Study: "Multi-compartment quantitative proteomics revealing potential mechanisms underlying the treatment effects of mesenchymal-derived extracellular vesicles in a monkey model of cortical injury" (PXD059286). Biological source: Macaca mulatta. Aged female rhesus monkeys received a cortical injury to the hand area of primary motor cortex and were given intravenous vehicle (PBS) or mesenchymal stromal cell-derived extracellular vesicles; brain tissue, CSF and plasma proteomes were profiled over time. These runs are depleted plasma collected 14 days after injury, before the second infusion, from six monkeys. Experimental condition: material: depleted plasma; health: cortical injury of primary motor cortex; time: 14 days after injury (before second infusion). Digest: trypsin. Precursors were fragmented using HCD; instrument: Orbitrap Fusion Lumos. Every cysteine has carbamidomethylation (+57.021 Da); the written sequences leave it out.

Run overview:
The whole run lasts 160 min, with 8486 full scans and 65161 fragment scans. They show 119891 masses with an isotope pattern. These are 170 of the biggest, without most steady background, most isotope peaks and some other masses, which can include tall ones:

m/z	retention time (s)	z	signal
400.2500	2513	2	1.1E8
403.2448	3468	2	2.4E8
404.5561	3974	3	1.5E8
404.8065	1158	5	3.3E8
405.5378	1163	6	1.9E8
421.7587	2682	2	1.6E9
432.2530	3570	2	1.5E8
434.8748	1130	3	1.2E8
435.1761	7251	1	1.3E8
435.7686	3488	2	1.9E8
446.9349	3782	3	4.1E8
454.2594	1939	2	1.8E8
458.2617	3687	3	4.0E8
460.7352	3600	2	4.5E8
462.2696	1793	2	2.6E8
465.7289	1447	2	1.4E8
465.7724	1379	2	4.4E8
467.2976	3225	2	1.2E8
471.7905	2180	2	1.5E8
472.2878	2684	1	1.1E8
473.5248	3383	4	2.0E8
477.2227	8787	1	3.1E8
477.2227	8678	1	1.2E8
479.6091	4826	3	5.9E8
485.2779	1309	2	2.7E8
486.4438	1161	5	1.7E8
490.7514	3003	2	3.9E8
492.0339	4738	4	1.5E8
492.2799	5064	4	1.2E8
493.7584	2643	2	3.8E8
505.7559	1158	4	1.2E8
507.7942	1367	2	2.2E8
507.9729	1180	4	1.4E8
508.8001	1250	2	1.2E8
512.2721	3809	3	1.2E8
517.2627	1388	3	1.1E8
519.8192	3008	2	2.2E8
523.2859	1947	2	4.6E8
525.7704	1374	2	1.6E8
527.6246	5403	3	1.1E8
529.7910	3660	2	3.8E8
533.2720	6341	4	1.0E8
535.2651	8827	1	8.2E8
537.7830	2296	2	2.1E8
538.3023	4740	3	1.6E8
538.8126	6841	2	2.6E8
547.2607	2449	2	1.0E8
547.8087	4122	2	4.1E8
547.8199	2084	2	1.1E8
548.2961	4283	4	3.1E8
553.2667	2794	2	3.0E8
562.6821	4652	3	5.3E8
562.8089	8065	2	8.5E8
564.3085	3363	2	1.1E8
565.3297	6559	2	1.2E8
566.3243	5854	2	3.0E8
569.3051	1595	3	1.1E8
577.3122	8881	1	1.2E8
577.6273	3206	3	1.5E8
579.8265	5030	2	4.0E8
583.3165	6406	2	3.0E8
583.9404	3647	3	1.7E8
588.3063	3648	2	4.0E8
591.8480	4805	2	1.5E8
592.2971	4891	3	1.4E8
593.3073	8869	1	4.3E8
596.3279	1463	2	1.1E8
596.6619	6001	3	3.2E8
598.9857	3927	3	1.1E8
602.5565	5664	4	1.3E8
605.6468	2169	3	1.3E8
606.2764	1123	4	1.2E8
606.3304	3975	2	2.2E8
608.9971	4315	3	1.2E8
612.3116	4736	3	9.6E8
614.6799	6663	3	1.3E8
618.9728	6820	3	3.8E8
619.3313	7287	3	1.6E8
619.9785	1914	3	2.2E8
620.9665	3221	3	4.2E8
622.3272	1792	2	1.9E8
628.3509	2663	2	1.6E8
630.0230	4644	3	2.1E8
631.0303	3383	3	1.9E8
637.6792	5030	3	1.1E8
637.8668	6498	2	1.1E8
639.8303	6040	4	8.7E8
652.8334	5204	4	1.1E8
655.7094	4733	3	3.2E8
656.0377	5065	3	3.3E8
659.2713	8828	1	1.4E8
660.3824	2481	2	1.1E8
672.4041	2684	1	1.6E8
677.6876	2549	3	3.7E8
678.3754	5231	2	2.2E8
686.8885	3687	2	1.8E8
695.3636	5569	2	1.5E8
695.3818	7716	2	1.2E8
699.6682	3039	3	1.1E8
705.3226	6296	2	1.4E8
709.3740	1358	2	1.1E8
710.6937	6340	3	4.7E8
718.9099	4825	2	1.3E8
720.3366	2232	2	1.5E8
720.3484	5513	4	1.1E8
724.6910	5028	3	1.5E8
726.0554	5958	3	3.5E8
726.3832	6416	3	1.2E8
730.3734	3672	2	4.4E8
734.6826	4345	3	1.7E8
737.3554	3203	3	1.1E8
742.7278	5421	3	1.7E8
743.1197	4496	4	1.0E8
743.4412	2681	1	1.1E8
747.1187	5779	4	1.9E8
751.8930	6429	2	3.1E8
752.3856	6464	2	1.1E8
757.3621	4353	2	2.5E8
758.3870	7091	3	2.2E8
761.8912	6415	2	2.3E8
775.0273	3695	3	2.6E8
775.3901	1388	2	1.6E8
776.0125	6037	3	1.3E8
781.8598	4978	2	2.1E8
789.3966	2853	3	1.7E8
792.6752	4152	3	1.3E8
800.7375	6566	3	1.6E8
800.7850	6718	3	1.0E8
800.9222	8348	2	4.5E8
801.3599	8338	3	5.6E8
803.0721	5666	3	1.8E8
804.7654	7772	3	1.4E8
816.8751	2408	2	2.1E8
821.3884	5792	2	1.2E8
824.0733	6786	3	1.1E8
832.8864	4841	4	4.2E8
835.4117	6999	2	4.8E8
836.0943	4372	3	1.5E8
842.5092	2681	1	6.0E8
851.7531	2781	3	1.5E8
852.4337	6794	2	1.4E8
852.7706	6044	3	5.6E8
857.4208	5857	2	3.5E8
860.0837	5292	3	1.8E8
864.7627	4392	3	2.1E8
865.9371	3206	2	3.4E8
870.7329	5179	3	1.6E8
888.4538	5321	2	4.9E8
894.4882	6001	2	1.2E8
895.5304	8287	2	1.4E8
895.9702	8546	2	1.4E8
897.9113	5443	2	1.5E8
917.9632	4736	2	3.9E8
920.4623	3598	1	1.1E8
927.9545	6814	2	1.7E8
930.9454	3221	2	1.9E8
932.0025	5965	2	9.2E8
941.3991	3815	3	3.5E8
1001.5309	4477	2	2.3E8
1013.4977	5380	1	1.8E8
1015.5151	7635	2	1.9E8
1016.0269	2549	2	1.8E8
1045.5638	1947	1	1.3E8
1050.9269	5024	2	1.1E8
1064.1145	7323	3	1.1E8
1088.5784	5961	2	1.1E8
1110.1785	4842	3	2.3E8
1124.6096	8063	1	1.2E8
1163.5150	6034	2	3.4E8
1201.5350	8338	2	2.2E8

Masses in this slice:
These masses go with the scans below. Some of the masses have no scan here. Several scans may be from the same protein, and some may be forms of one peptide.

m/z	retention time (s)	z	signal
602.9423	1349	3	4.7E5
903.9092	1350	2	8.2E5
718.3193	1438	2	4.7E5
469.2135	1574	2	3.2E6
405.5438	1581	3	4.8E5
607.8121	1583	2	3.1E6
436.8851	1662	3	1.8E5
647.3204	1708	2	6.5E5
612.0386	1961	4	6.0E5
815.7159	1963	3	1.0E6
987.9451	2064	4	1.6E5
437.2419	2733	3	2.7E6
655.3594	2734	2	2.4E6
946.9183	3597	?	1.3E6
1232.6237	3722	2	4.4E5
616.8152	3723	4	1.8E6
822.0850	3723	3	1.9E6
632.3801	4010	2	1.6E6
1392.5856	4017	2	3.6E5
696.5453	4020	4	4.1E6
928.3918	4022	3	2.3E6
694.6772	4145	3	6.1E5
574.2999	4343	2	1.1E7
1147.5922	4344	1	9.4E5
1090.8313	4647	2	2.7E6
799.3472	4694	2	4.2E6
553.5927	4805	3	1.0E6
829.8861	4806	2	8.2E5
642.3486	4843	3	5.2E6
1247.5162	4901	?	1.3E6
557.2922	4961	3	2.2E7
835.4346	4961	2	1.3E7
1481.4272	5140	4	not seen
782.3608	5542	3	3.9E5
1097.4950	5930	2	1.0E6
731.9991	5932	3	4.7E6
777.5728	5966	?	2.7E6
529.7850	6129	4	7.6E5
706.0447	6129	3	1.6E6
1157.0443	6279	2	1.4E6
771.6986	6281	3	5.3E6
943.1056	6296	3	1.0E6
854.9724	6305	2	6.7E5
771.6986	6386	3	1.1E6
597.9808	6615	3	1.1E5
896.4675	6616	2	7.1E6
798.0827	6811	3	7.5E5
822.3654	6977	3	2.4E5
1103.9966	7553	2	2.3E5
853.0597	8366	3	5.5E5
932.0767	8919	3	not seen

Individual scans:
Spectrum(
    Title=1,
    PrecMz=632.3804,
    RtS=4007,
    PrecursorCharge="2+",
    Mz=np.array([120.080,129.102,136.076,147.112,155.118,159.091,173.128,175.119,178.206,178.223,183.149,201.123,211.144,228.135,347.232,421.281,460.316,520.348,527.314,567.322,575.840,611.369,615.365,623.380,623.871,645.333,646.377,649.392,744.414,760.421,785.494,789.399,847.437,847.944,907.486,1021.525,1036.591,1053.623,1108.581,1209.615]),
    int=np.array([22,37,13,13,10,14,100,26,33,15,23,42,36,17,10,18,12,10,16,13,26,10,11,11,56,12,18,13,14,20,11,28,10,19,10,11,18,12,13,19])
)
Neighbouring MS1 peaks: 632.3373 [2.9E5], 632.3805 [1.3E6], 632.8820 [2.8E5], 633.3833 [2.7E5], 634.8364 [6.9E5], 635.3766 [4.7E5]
Peak labels: 175.119 -> y1 +R, 744.414 -> y7, 1053.623 -> y10 +PIV, 527.314 -> y10++, 575.840 -> y11++ +P, 211.144 -> b2 +LP, 421.281 -> b4 +PI, 520.348 -> b5 +V, 1036.591 -> y10-NH3, 567.322 -> y11-NH3++, 183.149 -> a2, 623.380 -> precursor-H2O++, 623.871 -> precursor-NH3++
Candidate: LPPIVRGGAIDR
Posterior probability: 0.90
Close rivals: -
Protein: Spermine synthase (SMS, H9FYS7)

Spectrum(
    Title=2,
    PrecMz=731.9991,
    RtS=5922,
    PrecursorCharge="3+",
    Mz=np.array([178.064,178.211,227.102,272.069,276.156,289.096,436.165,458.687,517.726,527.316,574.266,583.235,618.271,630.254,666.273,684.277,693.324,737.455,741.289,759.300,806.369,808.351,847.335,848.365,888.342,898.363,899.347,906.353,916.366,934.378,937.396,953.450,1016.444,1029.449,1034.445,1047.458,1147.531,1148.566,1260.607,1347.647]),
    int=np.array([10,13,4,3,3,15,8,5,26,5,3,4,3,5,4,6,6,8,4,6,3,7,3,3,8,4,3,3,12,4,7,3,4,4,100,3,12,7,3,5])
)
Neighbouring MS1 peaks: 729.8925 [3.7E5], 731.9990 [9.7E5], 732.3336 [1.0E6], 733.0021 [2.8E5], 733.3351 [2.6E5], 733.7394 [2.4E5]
Peak labels: 276.156 -> y2 +EK, 693.324 -> y5 +CKE, 808.351 -> y6 +D, 937.396 -> y7 +E, 1034.445 -> y8 +P, 517.726 -> y8++, 1147.531 -> y9 +L, 574.266 -> y9++, 1260.607 -> y10 +L, 1347.647 -> y11 +S, 953.450 -> y15++, 289.096 -> b2 +CQ, 436.165 -> b3 +F, 583.235 -> b4 +F, 684.277 -> b5 +T, 847.335 -> b6 +Y, 934.378 -> b7 +S, 1047.458 -> b8 +L, 1016.444 -> y8-H2O, 272.069 -> b2-NH3, 666.273 -> b5-H2O, 916.366 -> b7-H2O, 1029.449 -> b8-H2O, 227.102 -> internal PE, 630.254 -> internal PEDCK, 759.300 -> internal PEDCKE
Candidate: CQFFTYSLLPEDCKEEK
Posterior probability: 0.99
Close rivals: -
Protein: Plasma kallikrein (KLKB1, A0A1D5Q7U7)

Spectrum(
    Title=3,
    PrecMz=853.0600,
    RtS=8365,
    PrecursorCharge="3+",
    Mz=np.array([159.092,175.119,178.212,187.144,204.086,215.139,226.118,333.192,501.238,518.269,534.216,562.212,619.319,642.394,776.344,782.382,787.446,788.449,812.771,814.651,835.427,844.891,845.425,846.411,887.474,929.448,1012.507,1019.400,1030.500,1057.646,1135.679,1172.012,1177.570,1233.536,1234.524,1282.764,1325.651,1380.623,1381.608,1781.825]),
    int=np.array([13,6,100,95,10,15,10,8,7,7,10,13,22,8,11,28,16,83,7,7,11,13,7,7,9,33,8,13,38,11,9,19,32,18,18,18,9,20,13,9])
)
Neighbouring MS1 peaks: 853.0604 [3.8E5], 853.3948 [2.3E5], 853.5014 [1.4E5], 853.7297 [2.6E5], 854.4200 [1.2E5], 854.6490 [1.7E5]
Peak labels: 333.192 -> y2 +WK, 518.269 -> y4 +NA, 619.319 -> y5 +T, 782.382 -> y6 +Y, 929.448 -> y7 +F, 1030.500 -> y8 +T, 1177.570 -> y9 +F, 1781.825 -> y14, 1172.012 -> y18++, 215.139 -> b2 +TI, 776.344 -> b6, 1233.536 -> b10, 1380.623 -> b11 +F, 501.238 -> y4-NH3, 187.144 -> a2, 159.092 -> Imm-W
Candidate: TICTYHPSCLFFTFYTNAWK
Posterior probability: 0.99
Close rivals: -
Protein: Plasma kallikrein (KLKB1, A0A1D5Q7U7)

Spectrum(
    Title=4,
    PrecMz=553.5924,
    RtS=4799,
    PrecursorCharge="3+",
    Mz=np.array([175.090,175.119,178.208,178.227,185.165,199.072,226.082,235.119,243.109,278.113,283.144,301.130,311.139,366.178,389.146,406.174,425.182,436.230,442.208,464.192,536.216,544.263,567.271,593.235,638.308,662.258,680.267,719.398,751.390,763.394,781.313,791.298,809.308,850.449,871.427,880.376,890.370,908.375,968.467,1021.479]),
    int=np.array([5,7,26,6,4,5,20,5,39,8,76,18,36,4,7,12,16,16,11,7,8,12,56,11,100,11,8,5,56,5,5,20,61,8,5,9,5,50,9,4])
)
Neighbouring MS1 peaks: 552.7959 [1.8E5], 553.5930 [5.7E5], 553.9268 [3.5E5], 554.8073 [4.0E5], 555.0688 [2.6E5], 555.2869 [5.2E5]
Peak labels: 175.119 -> y1 +R, 436.230 -> y3 +NF, 567.271 -> y4 +M, 638.308 -> y5 +A, 751.390 -> y6 +L, 301.130 -> b2 +HY, 464.192 -> b3 +Y, 593.235 -> b4 +E, 680.267 -> b5 +S, 809.308 -> b6 +E, 908.375 -> b7 +V, 662.258 -> b5-H2O, 791.298 -> b6-H2O, 890.370 -> b7-H2O, 781.313 -> a6
Candidate: HYYESEVLAMNFR
Posterior probability: 0.99
Close rivals: -
Protein: Corticosteroid-binding globulin (SERPINA6, F7F6V9)

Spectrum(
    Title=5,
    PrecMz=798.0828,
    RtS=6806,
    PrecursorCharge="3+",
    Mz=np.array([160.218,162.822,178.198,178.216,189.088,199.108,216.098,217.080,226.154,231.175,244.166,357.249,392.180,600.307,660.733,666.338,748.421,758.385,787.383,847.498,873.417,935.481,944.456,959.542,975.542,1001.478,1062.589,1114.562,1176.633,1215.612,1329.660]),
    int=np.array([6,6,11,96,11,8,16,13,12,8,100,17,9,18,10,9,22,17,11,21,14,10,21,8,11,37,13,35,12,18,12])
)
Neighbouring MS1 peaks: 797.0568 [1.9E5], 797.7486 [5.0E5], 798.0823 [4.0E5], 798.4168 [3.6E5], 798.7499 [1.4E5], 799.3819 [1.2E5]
Peak labels: 244.166 -> y2 +PK, 357.249 -> y3 +I, 748.421 -> y6 +DLY, 847.498 -> y7 +V, 975.542 -> y8 +Q, 1062.589 -> y9 +S, 1176.633 -> y10 +N, 217.080 -> b2 +DT, 600.307 -> b5 +INR, 873.417 -> b7 +WS, 944.456 -> b8 +A, 1001.478 -> b9 +G, 1114.562 -> b10 +L, 1215.612 -> b11 +T, 1329.660 -> b12 +N, 226.154 -> y2-H2O, 189.088 -> a2, 216.098 -> internal TN, 392.180 -> internal DLY
Candidate: DTINRWSAGLTNSQVDLYIPK with an M+1 precursor
Posterior probability: 0.99
Close rivals: -
Protein: Corticosteroid-binding globulin (SERPINA6, F7F6V9)

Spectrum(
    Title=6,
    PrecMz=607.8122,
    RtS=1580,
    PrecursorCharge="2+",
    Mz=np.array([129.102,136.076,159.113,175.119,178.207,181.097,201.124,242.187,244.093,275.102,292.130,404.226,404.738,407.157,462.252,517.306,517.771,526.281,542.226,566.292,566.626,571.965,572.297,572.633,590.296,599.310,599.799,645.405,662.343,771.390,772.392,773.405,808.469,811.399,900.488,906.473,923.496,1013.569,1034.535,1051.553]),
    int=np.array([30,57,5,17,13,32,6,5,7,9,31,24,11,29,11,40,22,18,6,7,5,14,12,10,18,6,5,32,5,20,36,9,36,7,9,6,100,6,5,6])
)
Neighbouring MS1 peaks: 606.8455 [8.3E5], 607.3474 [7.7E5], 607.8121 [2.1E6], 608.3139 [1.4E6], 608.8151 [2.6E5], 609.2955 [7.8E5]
Peak labels: 175.119 -> y1 +R, 404.226 -> y3 +TQ, 517.306 -> y4 +I, 645.405 -> y5 +K, 808.469 -> y6 +Y, 404.738 -> y6++, 923.496 -> y7 +D, 462.252 -> y7++, 1051.553 -> y8 +Q, 526.281 -> y8++, 292.130 -> b2 +YQ, 407.157 -> b3 +D, 811.399 -> b6 +YKI, 906.473 -> y7-NH3, 1034.535 -> y8-NH3, 517.771 -> y8-NH3++, 275.102 -> b2-NH3, 242.187 -> internal KI, 244.093 -> internal QD, 136.076 -> Imm-Y
Candidate: YQDYKITQR
Posterior probability: 0.99
Close rivals: -
Protein: Plasma kallikrein (KLKB1, A0A1D5Q7U7)

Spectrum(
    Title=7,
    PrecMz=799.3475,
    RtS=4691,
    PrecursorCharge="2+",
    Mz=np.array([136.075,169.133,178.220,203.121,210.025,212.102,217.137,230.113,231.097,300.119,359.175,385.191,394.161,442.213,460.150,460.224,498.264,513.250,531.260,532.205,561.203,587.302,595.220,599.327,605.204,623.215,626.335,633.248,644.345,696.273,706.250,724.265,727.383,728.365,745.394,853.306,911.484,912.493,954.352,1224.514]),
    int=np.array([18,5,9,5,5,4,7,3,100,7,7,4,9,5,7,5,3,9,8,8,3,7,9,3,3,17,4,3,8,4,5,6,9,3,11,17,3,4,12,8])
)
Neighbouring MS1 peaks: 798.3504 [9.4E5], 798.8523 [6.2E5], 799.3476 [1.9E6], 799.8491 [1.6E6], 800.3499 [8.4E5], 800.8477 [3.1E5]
Peak labels: 231.097 -> y2 +PD, 394.161 -> y3 +Y, 853.306 -> y7, 954.352 -> y8 +T, 359.175 -> b3 +MVQ, 460.224 -> b4 +T, 531.260 -> b5 +A, 644.345 -> b6 +L, 745.394 -> b7 +T, 623.215 -> y5-H2O, 442.213 -> b4-H2O, 513.250 -> b5-H2O, 626.335 -> b6-H2O, 727.383 -> b7-H2O, 728.365 -> b7-NH3, 203.121 -> a2, 212.102 -> internal QT-H2O, 230.113 -> internal QT, 300.119 -> internal PDS, 460.150 -> internal PDSC, 136.075 -> Imm-Y
Candidate: MVQTALTPDSCYPD
Posterior probability: 0.99
Close rivals: -
Protein: Joining chain of multimeric IgA and IgM (JCHAIN, A0A5F7ZI29)

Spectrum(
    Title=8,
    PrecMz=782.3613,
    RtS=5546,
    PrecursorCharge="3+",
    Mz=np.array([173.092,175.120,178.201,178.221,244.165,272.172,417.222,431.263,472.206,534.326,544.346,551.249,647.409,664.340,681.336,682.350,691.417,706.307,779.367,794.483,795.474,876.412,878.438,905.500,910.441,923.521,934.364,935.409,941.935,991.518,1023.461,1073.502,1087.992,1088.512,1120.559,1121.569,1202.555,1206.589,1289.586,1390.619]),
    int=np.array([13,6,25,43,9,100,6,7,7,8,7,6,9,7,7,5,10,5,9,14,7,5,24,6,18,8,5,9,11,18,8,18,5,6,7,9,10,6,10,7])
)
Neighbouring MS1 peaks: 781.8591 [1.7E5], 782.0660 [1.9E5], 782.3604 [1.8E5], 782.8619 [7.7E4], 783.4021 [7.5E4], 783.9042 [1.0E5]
Peak labels: 175.120 -> y1 +R, 417.222 -> y4 +GNA, 706.307 -> y7 +SSD, 935.409 -> y9 +TQ, 876.412 -> y15++, 941.935 -> y16++ +M, 1023.461 -> y17++ +Y, 1087.992 -> y18++ +E
Candidate: VAEYMDW[Dioxidation]ILEKTQSSDGNAR
Posterior probability: 0.35
Close rivals: none of these (0.65)
Protein: Plasma kallikrein (KLKB1, A0A1D5Q7U7), if the peptide is right

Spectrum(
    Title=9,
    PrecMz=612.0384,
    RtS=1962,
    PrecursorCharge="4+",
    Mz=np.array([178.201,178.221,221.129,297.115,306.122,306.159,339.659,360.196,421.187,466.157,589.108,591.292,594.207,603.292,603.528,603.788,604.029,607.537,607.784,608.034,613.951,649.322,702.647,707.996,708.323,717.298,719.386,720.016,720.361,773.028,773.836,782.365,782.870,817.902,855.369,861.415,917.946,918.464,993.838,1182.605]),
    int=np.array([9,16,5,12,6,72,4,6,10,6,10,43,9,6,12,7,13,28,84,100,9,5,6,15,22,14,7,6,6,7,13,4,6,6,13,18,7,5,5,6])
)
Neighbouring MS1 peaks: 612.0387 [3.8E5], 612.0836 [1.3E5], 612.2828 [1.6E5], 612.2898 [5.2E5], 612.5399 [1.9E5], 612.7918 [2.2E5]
Peak labels: 306.159 -> y2 +MR, 421.187 -> y3 +D, 591.292 -> y5 +GI, 719.386 -> y6 +K, 360.196 -> y6++, 817.902 -> y13++, 861.415 -> y14++ +S, 917.946 -> y15++ +I, 773.028 -> y19+++, 306.122 -> b5++, 466.157 -> b4-NH3, 594.207 -> b5-NH3, 297.115 -> b5-H2O++, 717.298 -> b12-NH3++, 773.836 -> b13-NH3++, 855.369 -> b14-NH3++, 607.537 -> precursor-H2O++++, 607.784 -> precursor-NH3++++, 608.034 -> precursor-NH3++++ iso1
Candidate: QCGHQISACHRDIYKGIDMR
Posterior probability: 0.90
Close rivals: -
Protein: Plasma kallikrein (KLKB1, A0A1D5Q7U7)

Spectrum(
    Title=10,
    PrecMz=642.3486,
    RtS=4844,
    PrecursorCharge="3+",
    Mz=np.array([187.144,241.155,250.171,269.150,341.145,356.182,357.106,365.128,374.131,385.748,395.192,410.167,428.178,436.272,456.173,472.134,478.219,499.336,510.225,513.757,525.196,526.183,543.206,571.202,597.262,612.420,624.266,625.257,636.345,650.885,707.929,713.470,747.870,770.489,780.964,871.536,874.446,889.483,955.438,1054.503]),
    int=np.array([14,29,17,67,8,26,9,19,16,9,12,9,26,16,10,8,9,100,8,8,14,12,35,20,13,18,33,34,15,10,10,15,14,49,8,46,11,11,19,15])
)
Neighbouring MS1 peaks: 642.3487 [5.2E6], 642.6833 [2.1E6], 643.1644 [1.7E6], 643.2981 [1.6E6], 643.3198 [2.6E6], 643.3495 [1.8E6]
Peak labels: 499.336 -> y4, 250.171 -> y4++, 612.420 -> y5 +L, 713.470 -> y6 +T, 770.489 -> y7 +G, 385.748 -> y7++, 871.536 -> y8 +T, 436.272 -> y8++, 650.885 -> y12++, 780.964 -> y14++ +FL, 889.483 -> y16++ +GC, 365.128 -> b3 +FGC, 955.438 -> b8, 478.219 -> b8++, 1054.503 -> b9 +V, 636.345 -> precursor-H2O+++
Candidate: FGCFLKDSVTGTLPKVR
Posterior probability: 0.99
Close rivals: -
Protein: Plasma kallikrein (KLKB1, A0A1D5Q7U7)

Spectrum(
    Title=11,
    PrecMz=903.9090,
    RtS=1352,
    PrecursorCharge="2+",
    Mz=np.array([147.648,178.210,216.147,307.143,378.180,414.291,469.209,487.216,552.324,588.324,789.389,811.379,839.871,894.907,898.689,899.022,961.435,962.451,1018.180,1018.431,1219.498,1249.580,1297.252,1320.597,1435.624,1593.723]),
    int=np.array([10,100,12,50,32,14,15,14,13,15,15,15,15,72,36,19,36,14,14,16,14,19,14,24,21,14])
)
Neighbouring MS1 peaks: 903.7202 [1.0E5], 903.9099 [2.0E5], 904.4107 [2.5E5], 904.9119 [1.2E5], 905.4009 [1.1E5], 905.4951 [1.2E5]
Peak labels: 307.143 -> y2 +CK, 378.180 -> y3 +A, 588.324 -> y5 +PL, 789.389 -> y8 +SGG, 961.435 -> y10 +GD, 1249.580 -> y12 +CK, 1320.597 -> y13 +A, 1435.624 -> y14 +D, 487.216 -> b5, 1018.431 -> b10, 1219.498 -> b13 +SGG, 469.209 -> b5-H2O, 894.907 -> precursor-H2O++
Candidate: EGGKDACKGDSGGPLACK
Posterior probability: 0.90
Close rivals: -
Protein: Plasma kallikrein (KLKB1, A0A1D5Q7U7)

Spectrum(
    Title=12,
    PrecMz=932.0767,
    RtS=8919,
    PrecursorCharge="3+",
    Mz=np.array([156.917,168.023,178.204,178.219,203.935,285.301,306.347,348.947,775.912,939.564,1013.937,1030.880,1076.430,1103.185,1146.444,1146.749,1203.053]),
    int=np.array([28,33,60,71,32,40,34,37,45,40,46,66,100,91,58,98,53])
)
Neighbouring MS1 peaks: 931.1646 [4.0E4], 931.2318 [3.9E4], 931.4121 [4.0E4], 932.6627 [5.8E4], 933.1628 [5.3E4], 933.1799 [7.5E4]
Peak labels: no assignments
Candidate: no peptide assigned

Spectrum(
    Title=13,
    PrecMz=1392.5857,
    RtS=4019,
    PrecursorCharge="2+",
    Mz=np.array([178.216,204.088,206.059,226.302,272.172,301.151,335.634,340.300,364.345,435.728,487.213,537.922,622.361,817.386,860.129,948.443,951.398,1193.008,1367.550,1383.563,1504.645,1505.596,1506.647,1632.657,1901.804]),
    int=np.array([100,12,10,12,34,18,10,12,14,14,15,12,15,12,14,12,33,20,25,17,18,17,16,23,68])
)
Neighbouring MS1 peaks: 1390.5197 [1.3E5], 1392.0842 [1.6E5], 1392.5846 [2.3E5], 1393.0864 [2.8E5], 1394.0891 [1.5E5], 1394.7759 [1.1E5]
Peak labels: 272.172 -> y2 +PR, 817.386 -> y6, 1367.550 -> y10, 1632.657 -> y12 +QH, 1901.804 -> y15 +PTA, 951.398 -> y15++, 487.213 -> b6, 1383.563 -> precursor-NH3++, 301.151 -> internal TAQ
Candidate: GGDVASMYTPTAQHCQMMCTFHPR with an M+1 precursor
Posterior probability: 0.90
Close rivals: -
Protein: a variant or close relative of Plasma kallikrein (KLKB1, A0A1D5Q7U7)

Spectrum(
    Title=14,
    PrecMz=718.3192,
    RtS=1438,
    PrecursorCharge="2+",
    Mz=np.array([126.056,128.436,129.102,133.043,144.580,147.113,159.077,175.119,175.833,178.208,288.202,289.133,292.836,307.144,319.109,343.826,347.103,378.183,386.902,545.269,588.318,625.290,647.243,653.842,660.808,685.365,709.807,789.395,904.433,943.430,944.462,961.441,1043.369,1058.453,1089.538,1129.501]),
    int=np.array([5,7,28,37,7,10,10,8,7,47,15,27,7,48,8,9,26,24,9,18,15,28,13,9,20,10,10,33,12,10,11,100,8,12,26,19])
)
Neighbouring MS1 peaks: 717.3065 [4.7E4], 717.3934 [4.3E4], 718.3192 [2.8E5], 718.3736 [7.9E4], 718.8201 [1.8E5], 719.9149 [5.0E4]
Against scan 11, this peptide measures about 371.18 Da lighter. Recurring here: that scan's y2, y3, y5, y8 and y10. Moved by the same mass: that scan's b10 to 647.243 (b6 here).
Peak labels: 147.113 -> y1 +K, 307.144 -> y2 +C, 378.183 -> y3 +A, 588.318 -> y5 +PL, 789.395 -> y8 +SGG, 904.433 -> y9 +D, 961.441 -> y10 +G, 1089.538 -> y11 +K, 545.269 -> y11++, 625.290 -> y12++ +C, 660.808 -> y13++ +A, 347.103 -> b3 +DAC, 647.243 -> b6 +KGD, 1058.453 -> b11, 1129.501 -> b12 +A, 129.102 -> y1-H2O, 289.133 -> y2-H2O, 943.430 -> y10-H2O, 159.077 -> a2, 319.109 -> a3, 709.807 -> precursor-NH3++, 133.043 -> Imm-C(cam)
Candidate: DACKGDSGGPLACK
Posterior probability: 0.99
Close rivals: -
Protein: Plasma kallikrein (KLKB1, A0A1D5Q7U7)

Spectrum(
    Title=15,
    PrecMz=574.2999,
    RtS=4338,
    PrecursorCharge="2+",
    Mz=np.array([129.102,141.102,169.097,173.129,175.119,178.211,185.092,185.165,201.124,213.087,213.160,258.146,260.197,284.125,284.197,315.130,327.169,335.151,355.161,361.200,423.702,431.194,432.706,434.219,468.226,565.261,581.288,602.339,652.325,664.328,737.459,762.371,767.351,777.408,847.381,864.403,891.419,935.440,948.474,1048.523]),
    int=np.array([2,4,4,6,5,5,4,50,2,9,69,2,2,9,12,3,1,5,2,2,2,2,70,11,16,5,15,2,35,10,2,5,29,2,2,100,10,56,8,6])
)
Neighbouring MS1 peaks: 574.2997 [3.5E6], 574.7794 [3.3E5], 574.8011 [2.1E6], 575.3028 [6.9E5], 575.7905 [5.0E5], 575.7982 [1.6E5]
Peak labels: 175.119 -> y1 +R, 335.151 -> y2 +C, 434.219 -> y3 +V, 581.288 -> y4 +F, 652.325 -> y5 +A, 767.351 -> y6 +D, 864.403 -> y7 +P, 432.706 -> y7++, 935.440 -> y8 +A, 468.226 -> y8++, 1048.523 -> y9 +L, 213.160 -> b2 +VL, 284.197 -> b3 +A, 847.381 -> y7-NH3, 423.702 -> y7-H2O++, 185.165 -> a2, 141.102 -> internal AP-CO, 169.097 -> internal AP, 185.092 -> internal PD-CO, 213.087 -> internal PD, 284.125 -> internal APD, 355.161 -> internal APDA, 431.194 -> internal PDAF
Candidate: VLAPDAFVCR
Posterior probability: 0.99
Close rivals: -
Protein: Plasma kallikrein (KLKB1, A0A1D5Q7U7)

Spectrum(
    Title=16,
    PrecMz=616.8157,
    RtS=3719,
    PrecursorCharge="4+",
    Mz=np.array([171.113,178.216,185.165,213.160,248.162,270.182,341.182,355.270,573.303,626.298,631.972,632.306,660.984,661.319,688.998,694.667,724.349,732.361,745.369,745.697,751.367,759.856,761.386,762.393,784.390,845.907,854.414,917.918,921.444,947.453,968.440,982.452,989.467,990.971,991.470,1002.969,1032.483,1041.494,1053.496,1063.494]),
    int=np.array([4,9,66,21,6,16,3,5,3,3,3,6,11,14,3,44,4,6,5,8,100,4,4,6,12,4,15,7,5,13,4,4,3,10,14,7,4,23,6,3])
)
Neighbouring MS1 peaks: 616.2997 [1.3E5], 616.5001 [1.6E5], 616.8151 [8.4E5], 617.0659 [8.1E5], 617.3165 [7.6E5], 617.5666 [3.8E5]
Peak labels: 248.162 -> y2 +TK, 761.386 -> y13++, 854.414 -> y15++ +GE, 947.453 -> y16++ +W, 631.972 -> y16+++, 990.971 -> y17++ +S, 660.984 -> y17+++, 1041.494 -> y18++ +T, 694.667 -> y18+++, 732.361 -> y19+++ +I, 751.367 -> y20+++ +G, 784.390 -> y21+++ +V, 213.160 -> b2 +LV, 270.182 -> b3 +G, 845.907 -> y15-NH3++, 982.452 -> y17-NH3++, 1032.483 -> y18-H2O++, 185.165 -> a2, 171.113 -> internal GI, 632.306 -> y16+++ iso1, 661.319 -> y17+++ iso1, 991.470 -> y17++ iso1
Candidate: LVGITSWGEGCARREQPGVYTK
Posterior probability: 0.90
Close rivals: -
Protein: Plasma kallikrein (KLKB1, A0A1D5Q7U7)

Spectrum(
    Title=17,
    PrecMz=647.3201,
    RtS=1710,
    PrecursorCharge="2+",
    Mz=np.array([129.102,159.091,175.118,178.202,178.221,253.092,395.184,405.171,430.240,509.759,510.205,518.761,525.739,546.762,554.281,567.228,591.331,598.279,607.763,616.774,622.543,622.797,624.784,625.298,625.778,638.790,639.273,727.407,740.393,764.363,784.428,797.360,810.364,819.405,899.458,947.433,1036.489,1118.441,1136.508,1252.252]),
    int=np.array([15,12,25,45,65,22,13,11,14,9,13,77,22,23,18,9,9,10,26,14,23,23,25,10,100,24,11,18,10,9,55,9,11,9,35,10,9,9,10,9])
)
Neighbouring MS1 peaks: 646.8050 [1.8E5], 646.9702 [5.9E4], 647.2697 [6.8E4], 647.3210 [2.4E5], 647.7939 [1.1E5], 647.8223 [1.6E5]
Peak labels: 175.118 -> y1 +R, 430.240 -> y4 +PAS, 727.407 -> y7 +PVT, 784.428 -> y8 +G, 899.458 -> y9 +D, 518.761 -> y10++ +H, 554.281 -> y11++ +A, 395.184 -> b3 +WAH, 510.205 -> b4 +D, 567.228 -> b5 +G, 509.759 -> y10-H2O++, 159.091 -> Imm-W
Candidate: WAHDGPVTPASR
Posterior probability: 0.99
Close rivals: -
Protein: Phospholipase B-like (PLBD2, A0A5F7ZMA3)

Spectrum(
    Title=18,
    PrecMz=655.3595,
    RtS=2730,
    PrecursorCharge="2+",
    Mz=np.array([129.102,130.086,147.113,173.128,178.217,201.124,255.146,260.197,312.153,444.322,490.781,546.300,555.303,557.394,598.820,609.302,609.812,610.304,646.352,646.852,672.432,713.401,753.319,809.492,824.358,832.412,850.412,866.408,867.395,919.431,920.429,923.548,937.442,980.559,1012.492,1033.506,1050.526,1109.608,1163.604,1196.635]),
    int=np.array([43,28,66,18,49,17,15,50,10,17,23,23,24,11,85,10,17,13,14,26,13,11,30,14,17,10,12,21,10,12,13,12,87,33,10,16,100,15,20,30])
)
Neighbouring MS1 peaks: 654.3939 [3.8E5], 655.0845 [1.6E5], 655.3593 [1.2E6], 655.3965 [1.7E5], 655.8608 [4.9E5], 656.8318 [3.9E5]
Peak labels: 147.113 -> y1 +K, 260.197 -> y2 +I, 444.322 -> y4 +AL, 672.432 -> y6 +DI, 809.492 -> y7 +H, 923.548 -> y8 +N, 980.559 -> y9 +G, 490.781 -> y9++, 1109.608 -> y10 +E, 555.303 -> y10++, 1196.635 -> y11 +S, 598.820 -> y11++, 201.124 -> b2 +IS, 753.319 -> b7, 866.408 -> b8 +I, 937.442 -> b9 +A, 1050.526 -> b10 +L, 1163.604 -> b11 +I, 129.102 -> y1-H2O, 130.086 -> y1-NH3, 546.300 -> y10-H2O++, 312.153 -> b3-H2O, 919.431 -> b9-H2O, 920.429 -> b9-NH3, 1033.506 -> b10-NH3, 173.128 -> a2, 646.352 -> precursor-H2O++, 646.852 -> precursor-NH3++
Candidate: ISEGNHDIALIK
Posterior probability: 0.99
Close rivals: -
Protein: Plasma kallikrein (KLKB1, A0A1D5Q7U7)

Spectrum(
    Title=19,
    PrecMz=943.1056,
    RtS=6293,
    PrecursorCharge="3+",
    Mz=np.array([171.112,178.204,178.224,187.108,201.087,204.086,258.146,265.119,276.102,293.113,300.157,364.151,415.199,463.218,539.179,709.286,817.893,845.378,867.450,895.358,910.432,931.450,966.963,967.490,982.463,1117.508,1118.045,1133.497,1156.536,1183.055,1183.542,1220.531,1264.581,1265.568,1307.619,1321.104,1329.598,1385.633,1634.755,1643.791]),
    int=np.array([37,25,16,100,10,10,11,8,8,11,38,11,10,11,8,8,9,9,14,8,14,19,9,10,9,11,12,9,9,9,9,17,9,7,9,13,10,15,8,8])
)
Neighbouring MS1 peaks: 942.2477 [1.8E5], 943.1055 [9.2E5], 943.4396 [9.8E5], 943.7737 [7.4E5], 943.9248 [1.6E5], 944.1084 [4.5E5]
Peak labels: 187.108 -> y2 +PA, 258.146 -> y3 +A, 931.450 -> y9, 1133.497 -> y11 +SD, 1220.531 -> y12 +S, 910.432 -> y17++, 1183.055 -> y21++, 1264.581 -> y22++ +Y, 171.112 -> b2 +VA, 300.157 -> b3 +E, 463.218 -> b4 +Y, 709.286 -> b6 +MD, 895.358 -> b7 +W, 1321.104 -> b23++, 982.463 -> y10-CH4SO, 1156.536 -> y12-CH4SO, 1385.633 -> y14-CH4SO, 845.378 -> y16-NH3++, 201.087 -> internal AE, 265.119 -> internal EY-CO, 276.102 -> internal M[Oxidation]Q, 293.113 -> internal EY, 364.151 -> internal AEY, 415.199 -> internal DWI, 539.179 -> internal EYMD
Candidate: VAEYMDWILEKTQSSDGNARM[Oxidation]QAPA
Posterior probability: 0.99
Close rivals: -
Protein: Plasma kallikrein (KLKB1, A0A1D5Q7U7)

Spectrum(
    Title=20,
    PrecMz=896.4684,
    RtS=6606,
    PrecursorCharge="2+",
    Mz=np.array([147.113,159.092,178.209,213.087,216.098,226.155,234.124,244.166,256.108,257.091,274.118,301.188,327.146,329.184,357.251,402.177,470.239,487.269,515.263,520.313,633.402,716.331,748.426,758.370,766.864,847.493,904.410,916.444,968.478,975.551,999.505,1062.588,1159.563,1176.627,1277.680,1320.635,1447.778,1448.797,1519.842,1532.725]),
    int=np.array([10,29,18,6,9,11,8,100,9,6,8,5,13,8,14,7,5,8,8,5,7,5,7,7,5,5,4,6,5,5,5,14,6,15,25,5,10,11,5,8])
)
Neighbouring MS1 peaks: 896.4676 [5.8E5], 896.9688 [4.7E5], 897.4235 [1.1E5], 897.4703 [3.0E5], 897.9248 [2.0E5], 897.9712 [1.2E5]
Peak labels: 147.113 -> y1 +K, 244.166 -> y2 +P, 357.251 -> y3 +I, 520.313 -> y4 +Y, 633.402 -> y5 +L, 748.426 -> y6 +D, 847.493 -> y7 +V, 975.551 -> y8 +Q, 1062.588 -> y9 +S, 1176.627 -> y10 +N, 1277.680 -> y11 +T, 1447.778 -> y13 +GL, 274.118 -> b2 +WS, 402.177 -> b4 +AG, 515.263 -> b5 +L, 226.155 -> y2-H2O, 256.108 -> b2-H2O, 327.146 -> b3-H2O, 487.269 -> a5, 216.098 -> internal TN, 329.184 -> internal LTN, 159.092 -> Imm-W
Candidate: WSAGLTNSQVDLYIPK
Posterior probability: 0.99
Close rivals: -
Protein: Corticosteroid-binding globulin (SERPINA6, F7F6V9)

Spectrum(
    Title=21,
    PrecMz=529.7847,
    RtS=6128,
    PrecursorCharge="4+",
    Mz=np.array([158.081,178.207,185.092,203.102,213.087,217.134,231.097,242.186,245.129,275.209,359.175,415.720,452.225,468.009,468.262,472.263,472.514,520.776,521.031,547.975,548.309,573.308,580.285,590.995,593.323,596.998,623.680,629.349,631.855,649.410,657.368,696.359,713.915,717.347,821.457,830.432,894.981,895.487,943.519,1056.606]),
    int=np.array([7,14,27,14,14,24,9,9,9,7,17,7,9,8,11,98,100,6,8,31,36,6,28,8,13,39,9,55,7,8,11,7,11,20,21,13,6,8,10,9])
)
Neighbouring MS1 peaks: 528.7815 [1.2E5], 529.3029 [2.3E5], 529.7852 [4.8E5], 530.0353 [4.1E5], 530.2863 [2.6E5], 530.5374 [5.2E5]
Peak labels: 452.225 -> y3 +NYR, 580.285 -> y4 +Q, 717.347 -> y5 +H, 359.175 -> y5++, 830.432 -> y6 +I, 415.720 -> y6++, 943.519 -> y7 +I, 472.263 -> y7++, 1056.606 -> y8 +I, 593.323 -> y9++ +E, 657.368 -> y10++ +K, 713.915 -> y11++ +I, 821.457 -> y13++ +SQ, 547.975 -> y13+++, 894.981 -> y14++ +F, 596.998 -> y14+++, 629.349 -> y15+++ +P, 231.097 -> b2 +ET, 213.087 -> b2-H2O, 203.102 -> a2, 217.134 -> internal PF-CO, 242.186 -> internal IK, 245.129 -> internal PF, 573.308 -> internal PFSQI, 548.309 -> y13+++ iso1, 895.487 -> y14++ iso1
Candidate: ETPFSQIKEIIIHQNYR
Posterior probability: 0.99
Close rivals: -
Protein: Plasma kallikrein (KLKB1, A0A1D5Q7U7)

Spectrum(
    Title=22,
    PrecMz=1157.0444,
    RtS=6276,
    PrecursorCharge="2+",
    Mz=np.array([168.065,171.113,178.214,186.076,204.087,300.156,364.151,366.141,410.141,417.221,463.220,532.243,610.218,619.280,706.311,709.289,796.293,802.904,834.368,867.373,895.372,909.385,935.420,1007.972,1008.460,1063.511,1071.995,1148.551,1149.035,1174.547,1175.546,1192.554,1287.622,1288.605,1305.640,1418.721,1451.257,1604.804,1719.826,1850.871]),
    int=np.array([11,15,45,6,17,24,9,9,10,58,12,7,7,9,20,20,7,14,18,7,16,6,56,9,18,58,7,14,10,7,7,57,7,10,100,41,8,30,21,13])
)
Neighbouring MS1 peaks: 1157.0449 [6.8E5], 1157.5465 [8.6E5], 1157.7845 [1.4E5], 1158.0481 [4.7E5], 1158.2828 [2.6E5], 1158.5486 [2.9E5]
Relative to scan 19, this peptide measures about 514.22 Da lighter. The peaks in common include scan 19's b2, b3, b4, b6 and b7. Moved by the same mass: that scan's y9 to 417.221 (y4 here), y11 to 619.280 (y6 here), y12 to 706.311 (y7 here).
Peak labels: 417.221 -> y4, 532.243 -> y5 +D, 619.280 -> y6 +S, 706.311 -> y7 +S, 834.368 -> y8 +Q, 935.420 -> y9 +T, 1063.511 -> y10 +K, 1192.554 -> y11 +E, 1305.640 -> y12 +L, 1418.721 -> y13 +I, 1604.804 -> y14 +W, 802.904 -> y14++, 1719.826 -> y15 +D, 1850.871 -> y16 +M, 1071.995 -> y18++ +EY, 171.113 -> b2 +VA, 300.156 -> b3 +E, 463.220 -> b4 +Y, 709.289 -> b6 +MD, 895.372 -> b7 +W, 1008.460 -> b8 +I, 1174.547 -> y11-H2O, 1287.622 -> y12-H2O, 1288.605 -> y12-NH3, 867.373 -> a7, 364.151 -> internal AEY, 410.141 -> internal YMD, 1175.546 -> y11-H2O iso1
Candidate: VAEYMDWILEKTQSSDGNAR
Posterior probability: 0.99
Close rivals: -
Protein: Plasma kallikrein (KLKB1, A0A1D5Q7U7)

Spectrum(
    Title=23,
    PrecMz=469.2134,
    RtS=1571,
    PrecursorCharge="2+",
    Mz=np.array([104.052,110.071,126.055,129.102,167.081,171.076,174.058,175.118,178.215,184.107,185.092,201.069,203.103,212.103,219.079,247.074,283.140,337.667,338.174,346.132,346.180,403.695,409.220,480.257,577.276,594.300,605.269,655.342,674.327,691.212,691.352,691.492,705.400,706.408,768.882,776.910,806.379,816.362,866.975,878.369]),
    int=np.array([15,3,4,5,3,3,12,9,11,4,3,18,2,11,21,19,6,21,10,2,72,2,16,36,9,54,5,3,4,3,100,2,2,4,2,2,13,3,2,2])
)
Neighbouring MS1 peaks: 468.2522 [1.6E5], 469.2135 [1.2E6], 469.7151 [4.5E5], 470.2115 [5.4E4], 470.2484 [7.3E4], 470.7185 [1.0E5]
Peak labels: 175.118 -> y1 +R, 409.220 -> y3 +AY, 480.257 -> y4 +A, 594.300 -> y5 +N, 691.352 -> y6 +P, 346.180 -> y6++, 806.379 -> y7 +D, 403.695 -> y7++, 247.074 -> b2 +MD, 577.276 -> y5-NH3, 674.327 -> y6-NH3, 337.667 -> y6-NH3++, 219.079 -> a2, 184.107 -> internal PN-CO, 212.103 -> internal PN, 283.140 -> internal PNA, 104.052 -> Imm-M
Candidate: MDPNAAYR
Posterior probability: 0.99
Close rivals: -
Protein: Corticosteroid-binding globulin (SERPINA6, F7F6V9)

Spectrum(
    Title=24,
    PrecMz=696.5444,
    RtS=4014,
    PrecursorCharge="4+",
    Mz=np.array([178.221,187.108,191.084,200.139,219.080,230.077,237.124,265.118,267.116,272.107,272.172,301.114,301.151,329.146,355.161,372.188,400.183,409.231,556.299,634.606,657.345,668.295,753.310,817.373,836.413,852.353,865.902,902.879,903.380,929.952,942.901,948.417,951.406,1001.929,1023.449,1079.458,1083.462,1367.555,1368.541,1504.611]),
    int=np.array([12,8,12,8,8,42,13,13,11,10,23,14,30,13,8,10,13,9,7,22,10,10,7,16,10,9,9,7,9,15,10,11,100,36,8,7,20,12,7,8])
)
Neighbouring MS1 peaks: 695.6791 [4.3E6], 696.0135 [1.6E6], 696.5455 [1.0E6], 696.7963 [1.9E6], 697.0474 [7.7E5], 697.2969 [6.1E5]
Peak labels: 272.172 -> y2 +PR, 409.231 -> y3 +H, 556.299 -> y4 +F, 657.345 -> y5 +T, 817.373 -> y6 +C, 948.417 -> y7 +M, 1079.458 -> y8 +M, 1367.555 -> y10 +CQ, 1504.611 -> y11 +H, 852.353 -> y13++ +AQ, 902.879 -> y14++ +T, 951.406 -> y15++ +P, 634.606 -> y15+++, 1001.929 -> y16++ +T, 668.295 -> y16+++, 1083.462 -> y17++ +Y, 230.077 -> b3 +GGD, 329.146 -> b4 +V, 400.183 -> b5 +A, 942.901 -> y15-NH3++, 301.151 -> a4, 372.188 -> a5, 191.084 -> internal SM-CO, 219.080 -> internal SM, 237.124 -> internal YT-CO, 265.118 -> internal YT, 903.380 -> y14++ iso1
Candidate: GGDVASMYTPTAQHCQMMCTFHPR
Posterior probability: 0.99
Close rivals: -
Protein: a variant or close relative of Plasma kallikrein (KLKB1, A0A1D5Q7U7)

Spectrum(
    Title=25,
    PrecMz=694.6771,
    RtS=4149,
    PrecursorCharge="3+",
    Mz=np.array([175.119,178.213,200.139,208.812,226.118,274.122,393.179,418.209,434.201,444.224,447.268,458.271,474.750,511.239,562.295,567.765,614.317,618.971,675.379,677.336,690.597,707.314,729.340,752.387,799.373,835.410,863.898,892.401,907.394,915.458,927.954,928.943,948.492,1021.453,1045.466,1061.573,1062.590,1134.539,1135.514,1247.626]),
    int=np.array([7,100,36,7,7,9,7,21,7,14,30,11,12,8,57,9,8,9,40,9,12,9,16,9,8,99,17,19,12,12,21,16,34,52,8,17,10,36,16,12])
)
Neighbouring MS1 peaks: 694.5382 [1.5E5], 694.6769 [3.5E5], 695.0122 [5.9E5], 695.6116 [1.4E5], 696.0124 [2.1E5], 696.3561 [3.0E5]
Peak labels: 175.119 -> y1 +R, 835.410 -> y7, 418.209 -> y7++, 948.492 -> y8 +L, 474.750 -> y8++, 1061.573 -> y9 +L, 1021.453 -> b10, 1134.539 -> b11 +L, 1247.626 -> b12 +L, 752.387 -> y13-H2O++
Candidate: SEIGSSMSEILLSQVTNMR
Posterior probability: 0.60
Close rivals: none of these (0.40)
Protein: Transmembrane protein 260 (EGK_18217, A0A8J8XDU7), if the peptide is right

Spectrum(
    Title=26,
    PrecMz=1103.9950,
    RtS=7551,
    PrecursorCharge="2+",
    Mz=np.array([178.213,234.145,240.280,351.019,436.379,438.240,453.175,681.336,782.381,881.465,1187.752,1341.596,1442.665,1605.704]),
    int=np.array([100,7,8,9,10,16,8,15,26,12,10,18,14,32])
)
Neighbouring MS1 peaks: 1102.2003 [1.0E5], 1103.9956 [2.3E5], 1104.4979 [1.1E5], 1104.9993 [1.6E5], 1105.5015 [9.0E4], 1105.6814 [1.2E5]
Peak labels: 234.145 -> y2 +SK, 438.240 -> y4 +GF, 681.336 -> y6 +GW, 782.381 -> y7 +T, 881.465 -> y8 +V, 1341.596 -> y11 +NCW, 1442.665 -> y12 +T, 1605.704 -> y13 +Y
Candidate: GDTNTIYTNCWVTGWGFSK
Posterior probability: 0.90
Close rivals: -
Protein: Plasma kallikrein (KLKB1, A0A1D5Q7U7)

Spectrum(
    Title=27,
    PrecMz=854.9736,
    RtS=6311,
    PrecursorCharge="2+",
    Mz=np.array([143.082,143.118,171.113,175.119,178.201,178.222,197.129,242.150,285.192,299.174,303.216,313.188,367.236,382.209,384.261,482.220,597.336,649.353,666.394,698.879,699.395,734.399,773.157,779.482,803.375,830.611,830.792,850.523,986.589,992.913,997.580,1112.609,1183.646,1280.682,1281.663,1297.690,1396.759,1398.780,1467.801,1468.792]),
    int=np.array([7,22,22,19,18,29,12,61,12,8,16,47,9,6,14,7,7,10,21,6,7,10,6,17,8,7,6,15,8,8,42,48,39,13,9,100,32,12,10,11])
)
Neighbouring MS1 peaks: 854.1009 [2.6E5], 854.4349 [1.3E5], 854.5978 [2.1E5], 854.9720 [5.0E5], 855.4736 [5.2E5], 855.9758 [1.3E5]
Peak labels: 175.119 -> y1 +R, 303.216 -> y2 +K, 666.394 -> y5 +SLY, 779.482 -> y6 +L, 850.523 -> y7 +A, 997.580 -> y8 +F, 1112.609 -> y9 +D, 1183.646 -> y10 +A, 1297.690 -> y11 +N, 649.353 -> y11++, 1396.759 -> y12 +V, 698.879 -> y12++, 1467.801 -> y13 +A, 734.399 -> y13++, 171.113 -> b2 +GL, 242.150 -> b3 +A, 313.188 -> b4 +A, 597.336 -> b7 +VNA, 143.118 -> a2, 285.192 -> a4, 143.082 -> internal AA
Candidate: GLAAVNADFALSLYKR
Posterior probability: 0.99
Close rivals: -
Protein: Corticosteroid-binding globulin (SERPINA6, F7F6V9)

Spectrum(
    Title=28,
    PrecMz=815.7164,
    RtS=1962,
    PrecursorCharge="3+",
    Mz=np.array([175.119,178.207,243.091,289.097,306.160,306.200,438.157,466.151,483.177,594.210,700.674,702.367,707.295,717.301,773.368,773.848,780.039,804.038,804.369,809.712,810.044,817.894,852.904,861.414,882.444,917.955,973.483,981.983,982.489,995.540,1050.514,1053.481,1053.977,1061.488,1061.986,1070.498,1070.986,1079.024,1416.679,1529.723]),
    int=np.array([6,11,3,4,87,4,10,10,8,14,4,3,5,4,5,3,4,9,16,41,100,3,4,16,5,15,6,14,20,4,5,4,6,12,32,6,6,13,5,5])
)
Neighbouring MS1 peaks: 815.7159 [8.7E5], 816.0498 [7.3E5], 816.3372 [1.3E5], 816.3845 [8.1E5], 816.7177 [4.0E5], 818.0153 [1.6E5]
Same neutral mass as scan 9, at another charge and at about the same time. Shared peaks include that scan's y2, y13++, y14++ and y15++.
Peak labels: 175.119 -> y1 +R, 306.160 -> y2 +M, 882.444 -> y7, 995.540 -> y8 +I, 702.367 -> y11++ +HRD, 817.894 -> y13++ +AC, 861.414 -> y14++ +S, 917.955 -> y15++ +I, 981.983 -> y16++ +Q, 1050.514 -> y17++ +H, 1079.024 -> y18++ +G, 289.097 -> b2 +QC, 483.177 -> b4 +GH, 1070.498 -> b18++, 773.368 -> y12-H2O++, 852.904 -> y14-NH3++, 466.151 -> b4-NH3, 594.210 -> b5-NH3, 707.295 -> b6-NH3, 1061.488 -> b18-H2O++, 1061.986 -> b18-NH3++, 809.712 -> precursor-H2O+++, 810.044 -> precursor-NH3+++, 982.489 -> y16++ iso1
Candidate: QCGHQISACHRDIYKGIDMR
Posterior probability: 0.99
Close rivals: -
Protein: Plasma kallikrein (KLKB1, A0A1D5Q7U7)

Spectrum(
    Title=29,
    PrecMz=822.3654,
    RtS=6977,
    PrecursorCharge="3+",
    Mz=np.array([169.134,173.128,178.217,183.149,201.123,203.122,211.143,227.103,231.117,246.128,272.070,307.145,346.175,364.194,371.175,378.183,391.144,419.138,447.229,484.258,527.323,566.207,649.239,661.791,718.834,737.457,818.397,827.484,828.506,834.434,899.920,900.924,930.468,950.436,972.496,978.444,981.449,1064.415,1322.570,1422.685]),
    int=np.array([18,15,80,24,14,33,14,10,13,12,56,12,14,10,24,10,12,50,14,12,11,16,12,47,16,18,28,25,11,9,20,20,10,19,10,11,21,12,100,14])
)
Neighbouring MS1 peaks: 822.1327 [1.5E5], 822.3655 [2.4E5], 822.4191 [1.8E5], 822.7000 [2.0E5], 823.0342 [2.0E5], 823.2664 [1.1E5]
Peak labels: 307.145 -> y2 +CK, 981.449 -> y7, 1322.570 -> y10 +PED, 661.791 -> y10++, 818.397 -> y13++ +SLL, 899.920 -> y14++ +Y, 272.070 -> b2 +CQ[Ammonia-loss], 419.138 -> b3 +F, 566.207 -> b4 +F, 649.239 -> b5-H2O, 391.144 -> a3, 173.128 -> internal SL-CO, 183.149 -> internal LP-CO, 201.123 -> internal SL, 211.143 -> internal LP, 227.103 -> internal PE
Candidate: CQ[Ammonia-loss]FFTYSLLPEDCKEEKCK
Posterior probability: 0.40
Close rivals: none of these (0.60)
Protein: Plasma kallikrein (KLKB1, A0A1D5Q7U7), if the peptide is right

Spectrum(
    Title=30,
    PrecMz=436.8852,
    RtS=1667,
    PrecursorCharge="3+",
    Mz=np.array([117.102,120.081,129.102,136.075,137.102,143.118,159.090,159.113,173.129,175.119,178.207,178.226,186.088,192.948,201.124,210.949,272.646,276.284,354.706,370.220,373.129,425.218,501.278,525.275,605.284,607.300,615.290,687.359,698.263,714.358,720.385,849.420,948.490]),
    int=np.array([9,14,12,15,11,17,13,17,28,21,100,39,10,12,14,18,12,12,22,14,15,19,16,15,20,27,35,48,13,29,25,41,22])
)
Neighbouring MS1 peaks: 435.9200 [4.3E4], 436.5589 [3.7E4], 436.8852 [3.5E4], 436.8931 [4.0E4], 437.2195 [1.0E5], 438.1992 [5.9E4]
Peak labels: 175.119 -> y1 +R, 607.300 -> y5, 720.385 -> y6 +L, 849.420 -> y7 +E, 425.218 -> y7++, 948.490 -> y8 +V, 525.275 -> y9++ +T, 605.284 -> y10++ +C
Candidate: VCTVELSCKGR
Posterior probability: 0.99
Close rivals: -
Protein: Proteoglycan 4 (PRG4, A0A1D5Q058)

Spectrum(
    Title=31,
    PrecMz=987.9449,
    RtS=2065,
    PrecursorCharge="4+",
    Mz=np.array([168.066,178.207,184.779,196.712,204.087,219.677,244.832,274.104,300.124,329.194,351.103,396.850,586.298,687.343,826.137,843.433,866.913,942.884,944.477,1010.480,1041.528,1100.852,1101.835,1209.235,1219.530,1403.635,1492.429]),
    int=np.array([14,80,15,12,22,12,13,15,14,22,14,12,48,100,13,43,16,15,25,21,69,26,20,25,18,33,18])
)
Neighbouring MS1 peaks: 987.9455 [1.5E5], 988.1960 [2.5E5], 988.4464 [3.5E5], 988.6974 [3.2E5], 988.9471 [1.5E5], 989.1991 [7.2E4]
Peak labels: no assignments
Candidate: none found

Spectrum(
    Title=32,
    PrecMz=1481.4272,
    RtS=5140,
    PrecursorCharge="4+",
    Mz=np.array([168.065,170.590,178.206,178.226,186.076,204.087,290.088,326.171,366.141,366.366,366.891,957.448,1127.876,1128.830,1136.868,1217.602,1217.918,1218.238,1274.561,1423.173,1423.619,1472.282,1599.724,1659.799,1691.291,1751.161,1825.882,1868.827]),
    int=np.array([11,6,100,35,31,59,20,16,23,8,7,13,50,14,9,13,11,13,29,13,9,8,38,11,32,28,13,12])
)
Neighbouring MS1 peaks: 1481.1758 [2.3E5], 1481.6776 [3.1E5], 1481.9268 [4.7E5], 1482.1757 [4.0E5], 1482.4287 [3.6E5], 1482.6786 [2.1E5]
Peak labels: no assignments
Candidate: no peptide assigned

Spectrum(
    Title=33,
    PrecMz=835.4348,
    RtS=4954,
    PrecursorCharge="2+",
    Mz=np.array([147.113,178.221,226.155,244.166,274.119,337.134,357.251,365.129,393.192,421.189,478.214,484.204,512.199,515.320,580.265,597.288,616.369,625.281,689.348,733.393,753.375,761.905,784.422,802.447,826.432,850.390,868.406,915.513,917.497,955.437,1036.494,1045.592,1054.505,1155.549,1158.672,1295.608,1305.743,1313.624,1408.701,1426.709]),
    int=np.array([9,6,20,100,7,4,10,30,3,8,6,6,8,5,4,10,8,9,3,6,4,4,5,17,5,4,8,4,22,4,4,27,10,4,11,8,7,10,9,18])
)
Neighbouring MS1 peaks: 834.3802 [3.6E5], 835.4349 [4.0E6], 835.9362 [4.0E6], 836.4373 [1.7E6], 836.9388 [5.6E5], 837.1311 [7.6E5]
Against scan 10, this peptide measures about 255.17 Da lighter. Shared peaks include scan 10's b3, b8 and b9. Moved by the same mass, divided by the ion's charge: scan 10's y4 to 244.166 (y2 here), y5 to 357.251 (y3 here), y7 to 515.320 (y5 here), y8 to 616.369 (y6 here), y16++ to 761.905 (y14++ here).
Peak labels: 147.113 -> y1 +K, 244.166 -> y2 +P, 357.251 -> y3 +L, 515.320 -> y5 +GT, 616.369 -> y6 +T, 917.497 -> y9 +DSV, 1045.592 -> y10 +K, 1158.672 -> y11 +L, 1305.743 -> y12 +F, 733.393 -> y13++ +C, 761.905 -> y14++ +G, 365.129 -> b3 +FGC, 512.199 -> b4 +F, 625.281 -> b5 +L, 753.375 -> b6 +K, 868.406 -> b7 +D, 955.437 -> b8 +S, 1054.505 -> b9 +V, 1155.549 -> b10 +T, 1313.624 -> b12 +GT, 1426.709 -> b13 +L, 226.155 -> y2-H2O, 850.390 -> b7-H2O, 1036.494 -> b9-H2O, 1295.608 -> b12-H2O, 1408.701 -> b13-H2O, 337.134 -> a3, 484.204 -> a4, 597.288 -> a5, 826.432 -> precursor-H2O++, 421.189 -> internal CFL, 478.214 -> internal GCFL
Candidate: FGCFLKDSVTGTLPK
Posterior probability: 0.99
Close rivals: -
Protein: Plasma kallikrein (KLKB1, A0A1D5Q7U7)

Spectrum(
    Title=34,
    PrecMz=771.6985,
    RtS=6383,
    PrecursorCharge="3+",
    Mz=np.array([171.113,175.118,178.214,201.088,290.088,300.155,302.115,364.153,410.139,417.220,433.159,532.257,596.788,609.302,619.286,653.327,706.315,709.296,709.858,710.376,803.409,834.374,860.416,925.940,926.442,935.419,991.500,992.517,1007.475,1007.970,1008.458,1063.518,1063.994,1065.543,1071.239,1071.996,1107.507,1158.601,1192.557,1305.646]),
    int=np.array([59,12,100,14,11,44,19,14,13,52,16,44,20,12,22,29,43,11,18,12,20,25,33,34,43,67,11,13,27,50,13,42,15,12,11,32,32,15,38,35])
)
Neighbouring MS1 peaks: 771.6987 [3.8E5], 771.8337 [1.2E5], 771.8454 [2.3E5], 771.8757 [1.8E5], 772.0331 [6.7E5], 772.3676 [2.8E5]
The same neutral mass as scan 22, in a different charge state, but 2 min later. Recurring here: scan 22's y6, y7, y8, y9, y10, y11, y12 and y18++.
Peak labels: 175.118 -> y1 +R, 417.220 -> y4 +GNA, 532.257 -> y5 +D, 619.286 -> y6 +S, 706.315 -> y7 +S, 834.374 -> y8 +Q, 935.419 -> y9 +T, 1063.518 -> y10 +K, 1192.557 -> y11 +E, 596.788 -> y11++, 1305.646 -> y12 +L, 653.327 -> y12++, 709.858 -> y13++ +I, 860.416 -> y15++ +DW, 925.940 -> y16++ +M, 1007.475 -> y17++ +Y, 1071.996 -> y18++ +E, 1107.507 -> y19++ +A, 171.113 -> b2 +VA, 300.155 -> b3 +E, 709.296 -> b6 +YMD, 1008.458 -> b8 +WI, 201.088 -> internal AE, 302.115 -> internal DW, 364.153 -> internal AEY, 410.139 -> internal YMD, 433.159 -> internal MDW, 926.442 -> y16++ iso1, 1007.970 -> y17++ iso1
Candidate: VAEYMDWILEKTQSSDGNAR
Posterior probability: 0.99
Close rivals: -
Protein: Plasma kallikrein (KLKB1, A0A1D5Q7U7)

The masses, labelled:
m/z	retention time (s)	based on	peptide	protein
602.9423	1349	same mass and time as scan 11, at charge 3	EGGKDACKGDSGGPLACK	KLKB1
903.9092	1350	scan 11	EGGKDACKGDSGGPLACK	KLKB1
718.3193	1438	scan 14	DACKGDSGGPLACK	KLKB1
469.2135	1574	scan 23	MDPNAAYR	SERPINA6
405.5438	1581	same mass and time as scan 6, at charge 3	YQDYKITQR	KLKB1
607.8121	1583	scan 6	YQDYKITQR	KLKB1
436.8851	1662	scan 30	VCTVELSCKGR	PRG4
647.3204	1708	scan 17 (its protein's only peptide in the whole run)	WAHDGPVTPASR	PLBD2 (rests on one peptide)
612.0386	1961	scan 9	QCGHQISACHRDIYKGIDMR	KLKB1
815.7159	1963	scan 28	QCGHQISACHRDIYKGIDMR	KLKB1
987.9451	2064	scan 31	no label	-
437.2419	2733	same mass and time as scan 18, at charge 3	ISEGNHDIALIK	KLKB1
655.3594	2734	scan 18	ISEGNHDIALIK	KLKB1
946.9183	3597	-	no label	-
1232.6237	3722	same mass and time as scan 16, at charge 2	LVGITSWGEGCARREQPGVYTK	KLKB1
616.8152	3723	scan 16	LVGITSWGEGCARREQPGVYTK	KLKB1
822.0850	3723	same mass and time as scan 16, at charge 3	LVGITSWGEGCARREQPGVYTK	KLKB1
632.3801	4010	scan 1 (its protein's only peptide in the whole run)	LPPIVRGGAIDR	SMS (rests on one peptide)
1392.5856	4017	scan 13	GGDVASMYTPTAQHCQMMCTFHPR with an M+1 precursor	a variant or close relative of KLKB1
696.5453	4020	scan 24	GGDVASMYTPTAQHCQMMCTFHPR	a variant or close relative of KLKB1
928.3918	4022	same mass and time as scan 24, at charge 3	GGDVASMYTPTAQHCQMMCTFHPR	a variant or close relative of KLKB1
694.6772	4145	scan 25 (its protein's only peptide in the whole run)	SEIGSSMSEILLSQVTNMR (uncertain)	Transmembrane protein 260 (A0A8J8XDU7), if the peptide is right (rests on one peptide)
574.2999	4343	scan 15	VLAPDAFVCR	KLKB1
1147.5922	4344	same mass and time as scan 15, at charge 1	VLAPDAFVCR	KLKB1
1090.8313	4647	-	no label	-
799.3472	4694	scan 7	MVQTALTPDSCYPD	JCHAIN
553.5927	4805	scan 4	HYYESEVLAMNFR	SERPINA6
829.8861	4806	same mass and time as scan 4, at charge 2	HYYESEVLAMNFR	SERPINA6
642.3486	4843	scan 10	FGCFLKDSVTGTLPKVR	KLKB1
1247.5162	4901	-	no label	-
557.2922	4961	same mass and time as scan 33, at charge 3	FGCFLKDSVTGTLPK	KLKB1
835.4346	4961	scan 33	FGCFLKDSVTGTLPK	KLKB1
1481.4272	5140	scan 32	no label	-
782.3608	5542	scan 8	VAEYMDW[Dioxidation]ILEKTQSSDGNAR (only a guess)	KLKB1, if the peptide is right
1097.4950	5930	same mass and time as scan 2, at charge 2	CQFFTYSLLPEDCKEEK	KLKB1
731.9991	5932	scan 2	CQFFTYSLLPEDCKEEK	KLKB1
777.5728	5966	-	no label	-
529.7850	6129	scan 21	ETPFSQIKEIIIHQNYR	KLKB1
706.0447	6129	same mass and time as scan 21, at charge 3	ETPFSQIKEIIIHQNYR	KLKB1
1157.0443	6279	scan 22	VAEYMDWILEKTQSSDGNAR	KLKB1
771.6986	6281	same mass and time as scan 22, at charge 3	VAEYMDWILEKTQSSDGNAR	KLKB1
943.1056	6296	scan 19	VAEYMDWILEKTQSSDGNARM[Oxidation]QAPA	KLKB1
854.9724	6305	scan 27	GLAAVNADFALSLYKR	SERPINA6
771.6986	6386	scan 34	VAEYMDWILEKTQSSDGNAR	KLKB1
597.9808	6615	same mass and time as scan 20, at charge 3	WSAGLTNSQVDLYIPK	SERPINA6
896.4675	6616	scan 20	WSAGLTNSQVDLYIPK	SERPINA6
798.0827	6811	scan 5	DTINRWSAGLTNSQVDLYIPK with an M+1 precursor	SERPINA6
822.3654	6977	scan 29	CQ[Ammonia-loss]FFTYSLLPEDCKEEKCK (only a guess)	KLKB1, if the peptide is right
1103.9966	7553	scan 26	GDTNTIYTNCWVTGWGFSK	KLKB1
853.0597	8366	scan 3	TICTYHPSCLFFTFYTNAWK	KLKB1
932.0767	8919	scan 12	no label	-

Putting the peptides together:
- Scans 2, 3, 6, 9, 10, 11, 13, 14, 15, 16, 18, 19, 21, 22, 24, 26, 28, 33 and 34: 16 peptides of Plasma kallikrein (KLKB1, A0A1D5Q7U7) or of its close relatives. Scans 8 and 29 may belong here too.
- Scans 4, 5, 20, 23 and 27: 5 peptides of Corticosteroid-binding globulin (SERPINA6, F7F6V9). These scans cover residues 23-30, 38-53, 149-161 and 282-302 of its 404 residues.